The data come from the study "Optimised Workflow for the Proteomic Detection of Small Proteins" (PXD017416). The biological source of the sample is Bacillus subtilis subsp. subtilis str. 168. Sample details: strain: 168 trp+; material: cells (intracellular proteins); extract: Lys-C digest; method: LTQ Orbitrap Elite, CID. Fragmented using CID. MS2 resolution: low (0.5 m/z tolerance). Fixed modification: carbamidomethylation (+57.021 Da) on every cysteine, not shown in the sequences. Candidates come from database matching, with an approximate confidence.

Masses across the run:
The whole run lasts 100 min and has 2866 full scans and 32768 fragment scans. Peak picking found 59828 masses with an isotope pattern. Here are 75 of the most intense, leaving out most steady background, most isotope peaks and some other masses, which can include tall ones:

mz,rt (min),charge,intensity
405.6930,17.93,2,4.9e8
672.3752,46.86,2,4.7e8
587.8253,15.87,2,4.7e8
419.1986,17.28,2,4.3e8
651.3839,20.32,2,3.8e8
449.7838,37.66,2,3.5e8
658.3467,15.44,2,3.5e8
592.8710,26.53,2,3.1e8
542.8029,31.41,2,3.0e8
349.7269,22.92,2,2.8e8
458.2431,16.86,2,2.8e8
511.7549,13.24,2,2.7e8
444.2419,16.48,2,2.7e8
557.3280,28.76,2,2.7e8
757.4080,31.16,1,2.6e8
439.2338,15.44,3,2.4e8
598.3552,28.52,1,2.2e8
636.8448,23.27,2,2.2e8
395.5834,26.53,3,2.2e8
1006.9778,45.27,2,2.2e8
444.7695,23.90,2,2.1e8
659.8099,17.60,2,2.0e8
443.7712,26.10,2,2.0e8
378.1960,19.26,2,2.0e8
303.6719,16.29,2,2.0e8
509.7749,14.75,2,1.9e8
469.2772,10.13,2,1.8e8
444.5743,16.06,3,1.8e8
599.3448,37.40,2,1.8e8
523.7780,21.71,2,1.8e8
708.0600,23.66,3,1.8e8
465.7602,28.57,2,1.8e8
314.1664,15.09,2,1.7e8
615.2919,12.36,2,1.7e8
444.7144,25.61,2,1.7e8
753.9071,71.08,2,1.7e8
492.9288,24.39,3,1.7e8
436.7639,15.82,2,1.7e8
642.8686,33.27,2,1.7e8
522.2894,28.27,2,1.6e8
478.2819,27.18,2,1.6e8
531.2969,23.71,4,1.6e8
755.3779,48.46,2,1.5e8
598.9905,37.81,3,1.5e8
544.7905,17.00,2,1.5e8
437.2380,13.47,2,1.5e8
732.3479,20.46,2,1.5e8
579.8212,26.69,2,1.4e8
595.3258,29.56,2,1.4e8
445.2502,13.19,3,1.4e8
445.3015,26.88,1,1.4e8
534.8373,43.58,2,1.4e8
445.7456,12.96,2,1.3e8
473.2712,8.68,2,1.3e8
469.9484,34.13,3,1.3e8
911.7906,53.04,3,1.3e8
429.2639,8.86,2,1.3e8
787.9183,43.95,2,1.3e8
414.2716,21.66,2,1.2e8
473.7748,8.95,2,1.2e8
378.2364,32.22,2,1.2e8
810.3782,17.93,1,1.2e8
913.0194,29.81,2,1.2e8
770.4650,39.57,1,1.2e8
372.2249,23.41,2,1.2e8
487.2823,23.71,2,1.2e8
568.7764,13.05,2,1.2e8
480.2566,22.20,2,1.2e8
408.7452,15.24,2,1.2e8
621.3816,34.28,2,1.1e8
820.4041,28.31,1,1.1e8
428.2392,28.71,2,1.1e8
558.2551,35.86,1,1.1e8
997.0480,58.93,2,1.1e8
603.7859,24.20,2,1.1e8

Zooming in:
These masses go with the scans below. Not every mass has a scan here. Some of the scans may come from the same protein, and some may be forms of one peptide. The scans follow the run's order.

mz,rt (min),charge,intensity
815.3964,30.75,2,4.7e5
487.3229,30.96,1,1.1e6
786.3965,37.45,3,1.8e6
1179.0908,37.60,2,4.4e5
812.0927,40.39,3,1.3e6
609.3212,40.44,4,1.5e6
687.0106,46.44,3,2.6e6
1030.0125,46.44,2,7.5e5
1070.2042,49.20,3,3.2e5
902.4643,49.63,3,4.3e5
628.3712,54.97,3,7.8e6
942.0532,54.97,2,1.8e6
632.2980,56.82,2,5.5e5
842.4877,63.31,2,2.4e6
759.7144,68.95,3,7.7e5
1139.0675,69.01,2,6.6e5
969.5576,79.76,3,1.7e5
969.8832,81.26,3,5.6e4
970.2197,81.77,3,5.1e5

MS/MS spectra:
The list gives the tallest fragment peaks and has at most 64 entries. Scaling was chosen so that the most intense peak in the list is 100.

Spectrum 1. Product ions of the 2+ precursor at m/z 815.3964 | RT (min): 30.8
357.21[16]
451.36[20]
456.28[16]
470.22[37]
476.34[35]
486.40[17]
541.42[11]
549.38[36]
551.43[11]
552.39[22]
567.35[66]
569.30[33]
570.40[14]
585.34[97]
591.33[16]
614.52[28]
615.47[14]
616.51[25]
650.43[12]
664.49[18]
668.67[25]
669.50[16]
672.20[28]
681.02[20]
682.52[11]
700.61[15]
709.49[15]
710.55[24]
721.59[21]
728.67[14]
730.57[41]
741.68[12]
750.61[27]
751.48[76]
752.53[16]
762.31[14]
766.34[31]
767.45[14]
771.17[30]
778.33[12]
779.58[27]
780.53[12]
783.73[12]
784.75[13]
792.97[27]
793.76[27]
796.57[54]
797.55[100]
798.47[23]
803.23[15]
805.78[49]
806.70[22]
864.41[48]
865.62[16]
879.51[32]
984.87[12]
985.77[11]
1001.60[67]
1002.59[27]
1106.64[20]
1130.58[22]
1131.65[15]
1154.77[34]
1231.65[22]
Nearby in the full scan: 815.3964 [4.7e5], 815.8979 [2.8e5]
Rank 1: GLVETEHICDITSR
Certainty: almost certain
Not ruled out: -
From: ATP phosphoribosyltransferase (hisG, O34520)
Fragment matches:
y4 476.34
y5 591.33
y10^2+ 616.51
y11^2+ 681.02
y12^2+ 730.57
y6 751.48
y6 isotope 752.53
b7 766.34
b7 isotope 767.45
y7 864.41
b8 879.51
y8 1001.60
y8 isotope 1002.59
y9 1130.58
y9 isotope 1131.65
b10 1154.77
y10 1231.65

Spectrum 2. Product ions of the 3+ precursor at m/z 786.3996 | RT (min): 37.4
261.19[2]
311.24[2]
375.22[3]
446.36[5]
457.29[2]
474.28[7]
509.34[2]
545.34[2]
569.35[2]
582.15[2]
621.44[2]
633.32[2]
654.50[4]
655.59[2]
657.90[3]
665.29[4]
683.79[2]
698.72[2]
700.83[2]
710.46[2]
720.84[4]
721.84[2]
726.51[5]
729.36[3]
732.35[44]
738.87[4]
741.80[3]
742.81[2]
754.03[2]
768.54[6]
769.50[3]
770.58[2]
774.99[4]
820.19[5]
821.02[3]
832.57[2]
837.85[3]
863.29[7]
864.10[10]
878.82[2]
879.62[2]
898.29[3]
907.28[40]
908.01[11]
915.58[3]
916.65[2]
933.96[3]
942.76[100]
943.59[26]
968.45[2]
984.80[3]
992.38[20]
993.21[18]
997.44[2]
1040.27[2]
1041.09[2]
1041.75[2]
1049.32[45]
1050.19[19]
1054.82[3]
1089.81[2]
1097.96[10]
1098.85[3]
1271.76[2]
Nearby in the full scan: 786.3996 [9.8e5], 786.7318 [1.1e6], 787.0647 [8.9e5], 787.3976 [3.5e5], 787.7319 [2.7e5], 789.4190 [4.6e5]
Rank 1: YPNVASSYFREQGEQVEIIK
Certainty: almost certain
Not ruled out: -
From: ATP phosphoribosyltransferase (hisG, O34520)
Fragment matches:
b2 261.19
b3 375.22
b4 474.28
b11^2+ 657.90
y19^3+ 732.35
y13^2+ 820.19
b15^2+ 878.82
y15^2+ 907.28
y8 915.58
y8 isotope 916.65
y16^2+ 942.76
y17^2+ 992.38
y18^2+ 1049.32
y19^2+ 1097.96

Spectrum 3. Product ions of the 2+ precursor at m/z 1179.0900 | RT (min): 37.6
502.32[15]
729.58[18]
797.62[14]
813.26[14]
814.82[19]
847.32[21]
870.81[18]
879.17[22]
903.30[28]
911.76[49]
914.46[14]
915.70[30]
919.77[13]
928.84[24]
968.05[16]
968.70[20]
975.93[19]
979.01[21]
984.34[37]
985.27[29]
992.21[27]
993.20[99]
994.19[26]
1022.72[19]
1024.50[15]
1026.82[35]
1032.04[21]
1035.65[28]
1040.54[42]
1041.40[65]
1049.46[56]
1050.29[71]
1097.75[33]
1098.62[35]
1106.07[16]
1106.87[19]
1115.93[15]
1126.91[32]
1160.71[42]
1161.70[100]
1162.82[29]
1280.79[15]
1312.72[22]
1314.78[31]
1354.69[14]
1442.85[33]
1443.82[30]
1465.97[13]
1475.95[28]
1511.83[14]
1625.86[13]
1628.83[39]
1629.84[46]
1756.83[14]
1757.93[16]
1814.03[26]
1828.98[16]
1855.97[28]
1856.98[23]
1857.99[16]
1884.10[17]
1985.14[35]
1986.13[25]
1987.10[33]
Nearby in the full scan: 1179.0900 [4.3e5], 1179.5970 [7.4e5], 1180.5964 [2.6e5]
Same neutral mass as scan 2, in a different charge state and at about the same time. Shared peaks include scan 2's b15^2+, y8, y17^2+, y18^2+ and y19^2+.
Rank 1: YPNVASSYFREQGEQVEIIK
Certainty: almost certain
Not ruled out: -
From: ATP phosphoribosyltransferase (hisG, O34520)
Fragment matches:
y6 729.58
b15^2+ 879.17
y8 915.70
y17^2+ 992.21
b17^2+ 993.20
y18^2+ 1049.46
y19^2+ 1097.75
b11 1314.78
b12 1442.85
b12 isotope 1443.82
y12 1475.95
b14 1628.83
b14 isotope 1629.84
b15 1756.83
b15 isotope 1757.93
b16 1855.97
b16 isotope 1856.98
y16 1884.10
b17 1985.14
b17 isotope 1986.13

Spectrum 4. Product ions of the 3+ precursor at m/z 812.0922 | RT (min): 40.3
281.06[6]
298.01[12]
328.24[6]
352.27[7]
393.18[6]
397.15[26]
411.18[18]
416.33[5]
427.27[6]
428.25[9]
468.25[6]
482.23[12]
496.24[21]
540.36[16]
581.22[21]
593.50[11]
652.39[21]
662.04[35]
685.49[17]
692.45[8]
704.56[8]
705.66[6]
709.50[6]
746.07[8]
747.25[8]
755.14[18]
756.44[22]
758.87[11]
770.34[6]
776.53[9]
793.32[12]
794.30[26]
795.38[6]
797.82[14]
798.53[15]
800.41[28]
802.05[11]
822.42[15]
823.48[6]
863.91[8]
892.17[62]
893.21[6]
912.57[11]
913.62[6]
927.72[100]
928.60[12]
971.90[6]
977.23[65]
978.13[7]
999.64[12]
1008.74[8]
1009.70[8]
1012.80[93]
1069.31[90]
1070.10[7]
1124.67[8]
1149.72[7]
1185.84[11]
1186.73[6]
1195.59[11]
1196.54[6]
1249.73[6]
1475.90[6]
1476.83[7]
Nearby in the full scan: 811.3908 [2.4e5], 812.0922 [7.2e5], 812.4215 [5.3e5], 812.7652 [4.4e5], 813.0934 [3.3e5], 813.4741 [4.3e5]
Rank 1: CHLAVAGLPNTDWSGVAPRIATK
Certainty: almost certain
Not ruled out: -
From: ATP phosphoribosyltransferase (hisG, O34520)
Fragment matches:
b2 298.01
b3-18 393.18
b3 411.18
y8^2+ or y12-18^3+ 428.25
y13^3+ 468.25
b4 482.23
b5 581.22
y11^2+ 593.50
b6 652.39
y6 685.49
y13-18^2+ 692.45
y7 756.44
y14^2+ or y22^3+ 758.87
b8 822.42
b8 isotope 823.48
y17^2+ 892.17
y9 912.57
y9 isotope 913.62
y18^2+ 927.72
y19^2+ 977.23
y10 999.64
y20^2+ 1012.80
y21^2+ 1069.31
b12 1249.73

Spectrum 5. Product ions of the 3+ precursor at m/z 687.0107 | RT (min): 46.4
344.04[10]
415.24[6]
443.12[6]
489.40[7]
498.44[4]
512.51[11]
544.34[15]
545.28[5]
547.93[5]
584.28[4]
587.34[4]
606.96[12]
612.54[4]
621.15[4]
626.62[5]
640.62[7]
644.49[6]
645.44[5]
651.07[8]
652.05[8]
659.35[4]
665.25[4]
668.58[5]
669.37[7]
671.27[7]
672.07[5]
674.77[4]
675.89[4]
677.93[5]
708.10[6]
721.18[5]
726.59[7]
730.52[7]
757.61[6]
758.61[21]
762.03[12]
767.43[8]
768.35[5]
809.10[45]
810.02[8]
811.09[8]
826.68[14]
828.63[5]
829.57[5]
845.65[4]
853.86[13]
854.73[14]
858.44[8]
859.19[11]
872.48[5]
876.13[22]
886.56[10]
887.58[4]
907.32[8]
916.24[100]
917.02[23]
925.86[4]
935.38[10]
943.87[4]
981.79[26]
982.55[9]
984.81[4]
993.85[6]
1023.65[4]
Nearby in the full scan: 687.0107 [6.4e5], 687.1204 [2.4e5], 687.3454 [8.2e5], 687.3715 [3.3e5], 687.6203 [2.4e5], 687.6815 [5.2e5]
Rank 1: PMDVTTYVEHGVADVGIAGK
Certainty: almost certain
Not ruled out: -
From: ATP phosphoribosyltransferase (hisG, O34520)
Fragment matches:
b3 344.04
b4 443.12
y11^2+ 512.51
y6 or b5 544.34
b10^2+ 587.34
b11-18^2+ 606.96
y7 659.35
y14^2+ 708.10
y8 730.52
y15^2+ or b14^2+ 758.61
y16^2+ 809.10
y17^2+ 858.44
y10 886.56
y10 isotope 887.58
b8 907.32
y18^2+ 916.24
y19^2+ 981.79
y11 1023.65

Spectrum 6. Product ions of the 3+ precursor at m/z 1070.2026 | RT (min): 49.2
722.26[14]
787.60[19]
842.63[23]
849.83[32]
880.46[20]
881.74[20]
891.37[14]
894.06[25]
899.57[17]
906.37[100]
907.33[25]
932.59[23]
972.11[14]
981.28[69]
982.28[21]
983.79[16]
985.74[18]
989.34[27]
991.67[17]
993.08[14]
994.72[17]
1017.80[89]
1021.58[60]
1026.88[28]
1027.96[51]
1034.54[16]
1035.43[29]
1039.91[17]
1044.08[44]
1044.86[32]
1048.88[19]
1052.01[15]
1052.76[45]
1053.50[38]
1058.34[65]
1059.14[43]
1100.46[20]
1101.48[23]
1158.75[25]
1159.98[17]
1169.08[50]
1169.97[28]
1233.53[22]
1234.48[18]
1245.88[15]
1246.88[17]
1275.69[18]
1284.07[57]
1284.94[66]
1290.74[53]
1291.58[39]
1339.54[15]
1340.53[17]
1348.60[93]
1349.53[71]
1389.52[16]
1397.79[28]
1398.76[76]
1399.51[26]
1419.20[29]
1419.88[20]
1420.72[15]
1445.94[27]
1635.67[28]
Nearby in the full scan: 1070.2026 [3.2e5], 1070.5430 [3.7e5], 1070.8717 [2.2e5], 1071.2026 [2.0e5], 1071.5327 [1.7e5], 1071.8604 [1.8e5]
Rank 1: ENGLVETEHICDITSRFIVN[Deamidated]PVSYRMK
Certainty: less likely
Not ruled out: ENGLVETEHICDITSR[Deamidated]FIVNPVSYRMK (less likely)
Positional isomers that this scan does not fully resolve.
From: ATP phosphoribosyltransferase (hisG, O34520), if the peptide is right
Fragment matches (best match):
b22^3+ 842.63
b15^2+ or y14^2+ 849.83
y7 880.46
y22^3+ 899.57
y15^2+ 906.37
y23^3+ 932.59
y25^3+ 989.34
y17^2+ 1044.08
b18^2+ 1058.34
y18^2+ 1100.46
y19^2+ 1169.08
y20^2+ 1233.53
y21^2+ 1284.07
y22^2+ 1348.60
b12 1397.79

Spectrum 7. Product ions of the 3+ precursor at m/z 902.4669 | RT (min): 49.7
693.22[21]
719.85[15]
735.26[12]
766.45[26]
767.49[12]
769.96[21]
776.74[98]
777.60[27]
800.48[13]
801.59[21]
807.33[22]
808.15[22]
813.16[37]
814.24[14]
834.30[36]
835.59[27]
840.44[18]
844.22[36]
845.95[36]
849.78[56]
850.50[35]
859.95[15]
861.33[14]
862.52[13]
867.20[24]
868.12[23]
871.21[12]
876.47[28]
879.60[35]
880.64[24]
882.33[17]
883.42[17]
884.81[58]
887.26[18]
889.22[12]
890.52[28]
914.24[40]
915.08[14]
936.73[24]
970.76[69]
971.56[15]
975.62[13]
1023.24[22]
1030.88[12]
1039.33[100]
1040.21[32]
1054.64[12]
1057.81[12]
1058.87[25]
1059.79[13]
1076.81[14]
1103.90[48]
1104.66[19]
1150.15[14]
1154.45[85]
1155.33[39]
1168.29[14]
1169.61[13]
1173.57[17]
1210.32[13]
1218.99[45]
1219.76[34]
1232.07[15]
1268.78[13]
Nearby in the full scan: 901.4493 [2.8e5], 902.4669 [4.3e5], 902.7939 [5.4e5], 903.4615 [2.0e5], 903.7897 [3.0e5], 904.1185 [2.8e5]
Rank 1: GLVETEHICDITSRFIVNPVSYR
Certainty: more likely than not
Not ruled out: -
From: ATP phosphoribosyltransferase (hisG, O34520), if the peptide is right
Fragment matches:
y6 735.26
b7 766.45
b7 isotope 767.49
y13^2+ 776.74
y7 834.30
y21^3+ 845.95
y15^2+ 914.24
b16^2+ 936.73
y16^2+ 970.76
y17^2+ or b9 1039.33
y18^2+ 1103.90
b10 or y19^2+ 1154.45
y20^2+ 1218.99

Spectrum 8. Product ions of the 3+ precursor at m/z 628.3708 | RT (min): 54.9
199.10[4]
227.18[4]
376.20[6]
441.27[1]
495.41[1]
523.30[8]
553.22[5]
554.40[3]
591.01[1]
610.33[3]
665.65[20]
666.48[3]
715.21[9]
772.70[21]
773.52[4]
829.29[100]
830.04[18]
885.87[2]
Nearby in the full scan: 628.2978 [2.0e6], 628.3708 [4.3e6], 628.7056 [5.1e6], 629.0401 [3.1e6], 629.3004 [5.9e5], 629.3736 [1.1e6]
Rank 1: LIIDVPEENLRFILAK
Certainty: highly likely
Not ruled out: -
From: ATP phosphoribosyltransferase (hisG, O34520)
Fragment matches:
a2 199.10
b2 227.18
y14^3+ 553.22
y11^2+ 665.65
y12^2+ 715.21
y13^2+ 772.70
y14^2+ 829.29

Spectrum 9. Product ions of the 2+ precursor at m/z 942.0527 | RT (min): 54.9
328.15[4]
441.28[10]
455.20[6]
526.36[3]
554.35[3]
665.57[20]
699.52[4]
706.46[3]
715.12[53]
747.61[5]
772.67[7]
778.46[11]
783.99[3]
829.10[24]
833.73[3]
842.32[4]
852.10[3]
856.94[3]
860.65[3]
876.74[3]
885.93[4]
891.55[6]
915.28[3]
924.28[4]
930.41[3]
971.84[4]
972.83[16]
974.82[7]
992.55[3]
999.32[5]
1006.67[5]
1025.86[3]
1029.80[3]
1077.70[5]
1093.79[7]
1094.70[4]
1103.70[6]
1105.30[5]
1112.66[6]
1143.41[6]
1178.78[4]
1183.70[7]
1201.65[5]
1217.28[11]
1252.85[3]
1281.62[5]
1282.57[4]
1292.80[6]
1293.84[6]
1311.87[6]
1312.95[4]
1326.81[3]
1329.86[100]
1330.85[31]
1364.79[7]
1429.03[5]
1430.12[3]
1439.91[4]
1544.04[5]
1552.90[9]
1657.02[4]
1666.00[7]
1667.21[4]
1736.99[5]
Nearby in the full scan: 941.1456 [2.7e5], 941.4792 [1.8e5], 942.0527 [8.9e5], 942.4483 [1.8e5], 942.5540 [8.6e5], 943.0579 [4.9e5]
Same neutral mass as scan 8, in a different charge state and at about the same time. Shared peaks include that scan's y11^2+, y12^2+ and y14^2+.
Rank 1: LIIDVPEENLRFILAK
Certainty: almost certain
Not ruled out: -
From: ATP phosphoribosyltransferase (hisG, O34520)
Fragment matches:
a5 526.36
b5 554.35
y11^2+ 665.57
y12^2+ 715.12
y6 747.61
y14^2+ 829.10
y7 860.65
b8-18 891.55
b9-17 1006.67
y9 1103.70
b11 1292.80
y11-18 1311.87
y11-18 isotope 1312.95
y11 1329.86
y11 isotope 1330.85
b12 1439.91
b13 1552.90
y14 1657.02
b14 1666.00
b15 1736.99

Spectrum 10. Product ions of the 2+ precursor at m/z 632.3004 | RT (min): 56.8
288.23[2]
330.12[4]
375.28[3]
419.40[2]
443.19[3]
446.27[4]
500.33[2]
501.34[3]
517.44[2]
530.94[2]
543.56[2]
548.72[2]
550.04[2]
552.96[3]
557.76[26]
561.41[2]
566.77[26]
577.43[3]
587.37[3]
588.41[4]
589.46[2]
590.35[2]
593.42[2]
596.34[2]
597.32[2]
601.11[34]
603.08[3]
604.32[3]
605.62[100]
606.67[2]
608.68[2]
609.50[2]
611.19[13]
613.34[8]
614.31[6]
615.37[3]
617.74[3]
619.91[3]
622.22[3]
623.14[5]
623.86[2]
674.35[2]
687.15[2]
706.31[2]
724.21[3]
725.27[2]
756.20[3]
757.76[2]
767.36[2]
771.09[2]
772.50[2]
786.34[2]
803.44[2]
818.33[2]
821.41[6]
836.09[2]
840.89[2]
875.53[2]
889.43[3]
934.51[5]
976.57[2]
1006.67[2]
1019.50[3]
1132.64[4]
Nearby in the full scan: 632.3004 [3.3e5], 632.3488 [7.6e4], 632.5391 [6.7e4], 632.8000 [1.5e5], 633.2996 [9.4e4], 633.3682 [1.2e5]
Rank 1: DDVIDEMASRL
Certainty: almost certain
Not ruled out: -
From: ATP phosphoribosyltransferase (hisG, O34520)
Fragment matches:
y2 288.23
b3 330.12
y3 375.28
b4 443.19
y4 446.27
b10-18^2+ 557.76
b10^2+ 566.77
y5 577.43
y7-18 803.44
b7 818.33
y7 821.41
b8 889.43
y8 934.51
b9 976.57
b10 1132.64

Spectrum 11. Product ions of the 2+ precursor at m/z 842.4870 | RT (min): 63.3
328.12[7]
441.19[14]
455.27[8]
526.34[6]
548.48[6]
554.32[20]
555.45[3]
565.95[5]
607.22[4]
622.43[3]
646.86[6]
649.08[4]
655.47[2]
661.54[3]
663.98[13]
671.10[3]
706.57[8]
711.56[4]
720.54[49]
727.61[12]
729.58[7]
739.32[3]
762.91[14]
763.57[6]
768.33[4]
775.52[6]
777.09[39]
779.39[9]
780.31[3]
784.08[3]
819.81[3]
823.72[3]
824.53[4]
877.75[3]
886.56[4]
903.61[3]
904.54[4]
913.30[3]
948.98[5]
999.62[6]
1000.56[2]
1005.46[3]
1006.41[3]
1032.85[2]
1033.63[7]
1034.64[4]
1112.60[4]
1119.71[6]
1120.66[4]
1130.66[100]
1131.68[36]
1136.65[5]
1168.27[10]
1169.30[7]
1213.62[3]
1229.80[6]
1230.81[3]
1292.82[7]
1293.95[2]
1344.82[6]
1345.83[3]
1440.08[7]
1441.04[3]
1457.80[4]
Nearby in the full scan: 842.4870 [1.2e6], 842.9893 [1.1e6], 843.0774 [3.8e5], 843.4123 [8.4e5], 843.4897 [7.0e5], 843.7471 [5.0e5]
Relative to scan 9, this peptide measures about 199.13 Da lighter. Recurring here: that scan's b5 and b11. Shifted by that mass, divided by the ion's charge: scan 9's y6 to 548.48 (y4 here), y7 to 661.54 (y5 here), y9 to 904.54 (y7 here), y11 to 1130.66 (y9 here), y11^2+ to 565.95 (y9^2+ here).
Rank 1: LIIDVPEENLRFIL
Certainty: almost certain
Not ruled out: -
From: ATP phosphoribosyltransferase (hisG, O34520)
Fragment matches:
b4 455.27
a5 526.34
y4 548.48
b5 554.32
b5 isotope 555.45
y9^2+ 565.95
y5 661.54
y11-18^2+ 663.98
b12^2+ or y12-18^2+ 720.54
y12^2+ 729.58
y6 775.52
b13^2+ or y13-18^2+ 777.09
y7-18 886.56
y7 904.54
b9-18 1005.46
y8 1033.63
y8 isotope 1034.64
y9-18 1112.60
b10-17 1119.71
b10-17 isotope 1120.66
y9 1130.66
y9 isotope 1131.68
b10 1136.65
y10 1229.80
y10 isotope 1230.81
b11 1292.82
b11 isotope 1293.95
y11 1344.82
y11 isotope 1345.83
y12 1457.80

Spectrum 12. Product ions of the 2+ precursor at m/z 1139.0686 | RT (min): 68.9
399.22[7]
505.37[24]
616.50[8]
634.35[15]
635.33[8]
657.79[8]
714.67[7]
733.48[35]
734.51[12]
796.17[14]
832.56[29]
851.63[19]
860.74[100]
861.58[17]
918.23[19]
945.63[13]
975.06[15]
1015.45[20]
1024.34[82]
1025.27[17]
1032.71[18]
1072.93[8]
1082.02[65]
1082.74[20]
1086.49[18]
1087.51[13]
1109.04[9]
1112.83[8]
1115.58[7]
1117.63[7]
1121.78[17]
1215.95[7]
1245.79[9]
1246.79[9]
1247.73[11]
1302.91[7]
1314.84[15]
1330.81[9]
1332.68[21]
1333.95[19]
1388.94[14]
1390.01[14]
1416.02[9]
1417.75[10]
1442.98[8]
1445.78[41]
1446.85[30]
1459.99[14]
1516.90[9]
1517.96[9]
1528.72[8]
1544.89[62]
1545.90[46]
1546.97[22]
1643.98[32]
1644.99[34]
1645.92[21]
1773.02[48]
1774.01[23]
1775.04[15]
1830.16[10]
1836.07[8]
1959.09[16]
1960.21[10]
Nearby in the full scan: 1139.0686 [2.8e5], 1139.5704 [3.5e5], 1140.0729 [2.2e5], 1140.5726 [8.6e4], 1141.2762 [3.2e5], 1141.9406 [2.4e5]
Rank 1: DDVIDEMASRLSLVVEGETAK
Certainty: almost certain
Not ruled out: -
From: ATP phosphoribosyltransferase (hisG, O34520)
Fragment matches:
y5 505.37
y6-18 616.50
y6 634.35
y6 isotope 635.33
b13-18^2+ 714.67
y7 733.48
y7 isotope 734.51
y15^2+ 796.17
y8 832.56
y16-18^2+ 851.63
y16^2+ 860.74
y17^2+ 918.23
y9 945.63
y19^2+ 1024.34
y10 1032.71
y20^2+ 1082.02
b10-17 1115.58
b11 1245.79
b12 1332.68
y13 1388.94
y13 isotope 1390.01
y14-17 1442.98
b13 1445.78
b13 isotope 1446.85
y14 1459.99
a14 1516.90
b14 1544.89
b14 isotope 1545.90
b15 1643.98
b15 isotope 1644.99
b16 1773.02
b16 isotope 1774.01
b18 1959.09
b18 isotope 1960.21

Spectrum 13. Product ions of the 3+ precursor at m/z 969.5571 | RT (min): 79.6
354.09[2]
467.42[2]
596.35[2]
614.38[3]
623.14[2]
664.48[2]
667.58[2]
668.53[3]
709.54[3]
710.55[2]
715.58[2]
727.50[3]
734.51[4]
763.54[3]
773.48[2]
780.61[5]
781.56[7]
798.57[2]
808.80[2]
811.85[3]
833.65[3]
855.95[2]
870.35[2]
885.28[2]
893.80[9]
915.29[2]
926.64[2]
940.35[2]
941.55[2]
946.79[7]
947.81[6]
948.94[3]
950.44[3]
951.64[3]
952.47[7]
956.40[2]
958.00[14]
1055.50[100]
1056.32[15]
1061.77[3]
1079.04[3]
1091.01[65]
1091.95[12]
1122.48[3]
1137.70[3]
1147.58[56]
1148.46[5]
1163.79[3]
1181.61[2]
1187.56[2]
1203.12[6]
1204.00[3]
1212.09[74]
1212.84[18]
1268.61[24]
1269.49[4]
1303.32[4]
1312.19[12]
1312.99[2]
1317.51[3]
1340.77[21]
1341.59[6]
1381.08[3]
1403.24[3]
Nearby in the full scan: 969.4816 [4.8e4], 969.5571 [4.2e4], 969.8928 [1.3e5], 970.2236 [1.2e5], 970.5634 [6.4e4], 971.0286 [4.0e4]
Rank 1: LNGSIELAPLIGLADRIVDIVSTGQTLK
Certainty: almost certain
Not ruled out: -
From: ATP phosphoribosyltransferase (hisG, O34520)
Fragment matches:
b6 614.38
b7-18 709.54
b7 727.50
y7 734.51
b8-17 781.56
b8 798.57
y8 833.65
y17^2+ 893.80
y9 946.79
y20^2+ 1055.50
y10 1061.77
y21^2+ 1091.01
y22^2+ 1147.58
y23^2+ 1212.09
y24^2+ 1268.61
y25^2+ 1312.19
b27^2+ 1381.08

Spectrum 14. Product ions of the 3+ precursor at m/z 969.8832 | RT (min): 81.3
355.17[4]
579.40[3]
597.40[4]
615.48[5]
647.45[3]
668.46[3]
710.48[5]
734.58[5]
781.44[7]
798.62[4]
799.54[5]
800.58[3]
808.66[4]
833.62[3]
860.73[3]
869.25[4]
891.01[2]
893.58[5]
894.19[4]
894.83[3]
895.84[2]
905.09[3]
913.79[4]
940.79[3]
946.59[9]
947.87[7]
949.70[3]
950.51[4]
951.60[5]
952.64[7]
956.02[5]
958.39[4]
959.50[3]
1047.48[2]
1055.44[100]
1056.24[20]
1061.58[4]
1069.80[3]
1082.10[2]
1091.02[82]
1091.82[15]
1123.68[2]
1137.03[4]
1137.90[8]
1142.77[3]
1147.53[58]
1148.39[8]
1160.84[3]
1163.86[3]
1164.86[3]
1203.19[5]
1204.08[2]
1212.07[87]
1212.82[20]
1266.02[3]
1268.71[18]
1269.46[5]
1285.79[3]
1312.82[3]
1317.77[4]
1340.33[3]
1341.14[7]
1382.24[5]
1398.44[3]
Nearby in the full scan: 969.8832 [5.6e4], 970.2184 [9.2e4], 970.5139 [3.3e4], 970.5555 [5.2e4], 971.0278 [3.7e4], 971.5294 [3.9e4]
Rank 1: LN[Deamidated]GSIELAPLIGLADRIVDIVSTGQTLK
Certainty: about even
Not ruled out: -
From: ATP phosphoribosyltransferase (hisG, O34520), if the peptide is right
Fragment matches:
b6-18 597.40
b6 615.48
y6 647.45
b7-18 710.48
y7 734.58
b8 799.54
b8 isotope 800.58
y8 833.62
y17^2+ 893.58
y9 946.59
y20^2+ 1055.44
y10 1061.58
y21^2+ 1091.02
y11-18 1142.77
y22^2+ 1147.53
y11 1160.84
y23^2+ 1212.07
y24^2+ 1268.71

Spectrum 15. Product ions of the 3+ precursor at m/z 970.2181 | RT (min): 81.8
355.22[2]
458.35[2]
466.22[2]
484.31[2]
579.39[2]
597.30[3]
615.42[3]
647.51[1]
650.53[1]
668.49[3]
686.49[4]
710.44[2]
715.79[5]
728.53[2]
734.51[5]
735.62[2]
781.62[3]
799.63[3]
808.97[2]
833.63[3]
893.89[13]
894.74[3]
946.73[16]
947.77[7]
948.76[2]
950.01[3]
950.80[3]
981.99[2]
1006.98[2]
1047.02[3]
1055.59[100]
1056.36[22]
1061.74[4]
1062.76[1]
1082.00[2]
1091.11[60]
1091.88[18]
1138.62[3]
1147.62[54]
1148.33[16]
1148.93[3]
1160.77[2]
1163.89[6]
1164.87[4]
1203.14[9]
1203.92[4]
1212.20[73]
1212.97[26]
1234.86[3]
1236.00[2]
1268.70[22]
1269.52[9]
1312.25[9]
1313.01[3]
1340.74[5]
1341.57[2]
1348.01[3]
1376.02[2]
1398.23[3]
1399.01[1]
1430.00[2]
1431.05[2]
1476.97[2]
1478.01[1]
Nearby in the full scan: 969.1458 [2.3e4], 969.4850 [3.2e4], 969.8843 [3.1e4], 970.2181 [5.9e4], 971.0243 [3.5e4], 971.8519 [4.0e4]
Compared with scan 13, the neutral mass is about 1.98 Da heavier. The peaks in common include scan 13's y17^2+, y20^2+, y21^2+, y22^2+, y23^2+, y24^2+ and y25^2+.
Rank 1: LN[Deamidated]GSIELAPLIGLADRIVDIVSTGQ[Deamidated]TLK
Certainty: highly likely
Not ruled out: -
From: ATP phosphoribosyltransferase (hisG, O34520)
Fragment matches:
b4-18 355.22
b6-18 597.30
b6 615.42
b7 728.53
y17^2+ 893.89
y20^2+ 1055.59
y21^2+ 1091.11
y22-18^2+ 1138.62
y22^2+ 1147.62
y23-18^2+ 1203.14
y23^2+ 1212.20
y24^2+ 1268.70
y25^2+ 1312.25
y26^2+ 1340.74
y27^2+ 1398.23

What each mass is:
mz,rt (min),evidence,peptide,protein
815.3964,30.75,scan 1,GLVETEHICDITSR,hisG
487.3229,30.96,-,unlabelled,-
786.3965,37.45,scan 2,YPNVASSYFREQGEQVEIIK,hisG
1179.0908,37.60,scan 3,YPNVASSYFREQGEQVEIIK,hisG
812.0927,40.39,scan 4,CHLAVAGLPNTDWSGVAPRIATK,hisG
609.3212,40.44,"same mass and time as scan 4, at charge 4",CHLAVAGLPNTDWSGVAPRIATK,hisG
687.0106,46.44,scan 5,PMDVTTYVEHGVADVGIAGK,hisG
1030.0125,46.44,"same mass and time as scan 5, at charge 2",PMDVTTYVEHGVADVGIAGK,hisG
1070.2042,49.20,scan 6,ENGLVETEHICDITSRFIVN[Deamidated]PVSYRMK (only a guess),"hisG, if the peptide is right"
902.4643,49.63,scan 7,GLVETEHICDITSRFIVNPVSYR (uncertain),"hisG, if the peptide is right"
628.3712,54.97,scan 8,LIIDVPEENLRFILAK,hisG
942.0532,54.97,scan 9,LIIDVPEENLRFILAK,hisG
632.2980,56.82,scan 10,DDVIDEMASRL,hisG
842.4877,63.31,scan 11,LIIDVPEENLRFIL,hisG
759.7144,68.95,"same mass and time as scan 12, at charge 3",DDVIDEMASRLSLVVEGETAK,hisG
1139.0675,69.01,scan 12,DDVIDEMASRLSLVVEGETAK,hisG
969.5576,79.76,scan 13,LNGSIELAPLIGLADRIVDIVSTGQTLK,hisG
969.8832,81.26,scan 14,LN[Deamidated]GSIELAPLIGLADRIVDIVSTGQTLK (only a guess),"hisG, if the peptide is right"
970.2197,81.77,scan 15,LN[Deamidated]GSIELAPLIGLADRIVDIVSTGQ[Deamidated]TLK,hisG

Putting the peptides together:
- Scans 1, 2, 3, 4, 5, 8, 9, 10, 11, 12, 13 and 15: 9 peptides of ATP phosphoribosyltransferase (hisG, O34520). These scans cover residues 39-74, 95-165, 168-181 and 193-213 of its 213 residues. Scans 6, 7 and 14 may belong here too.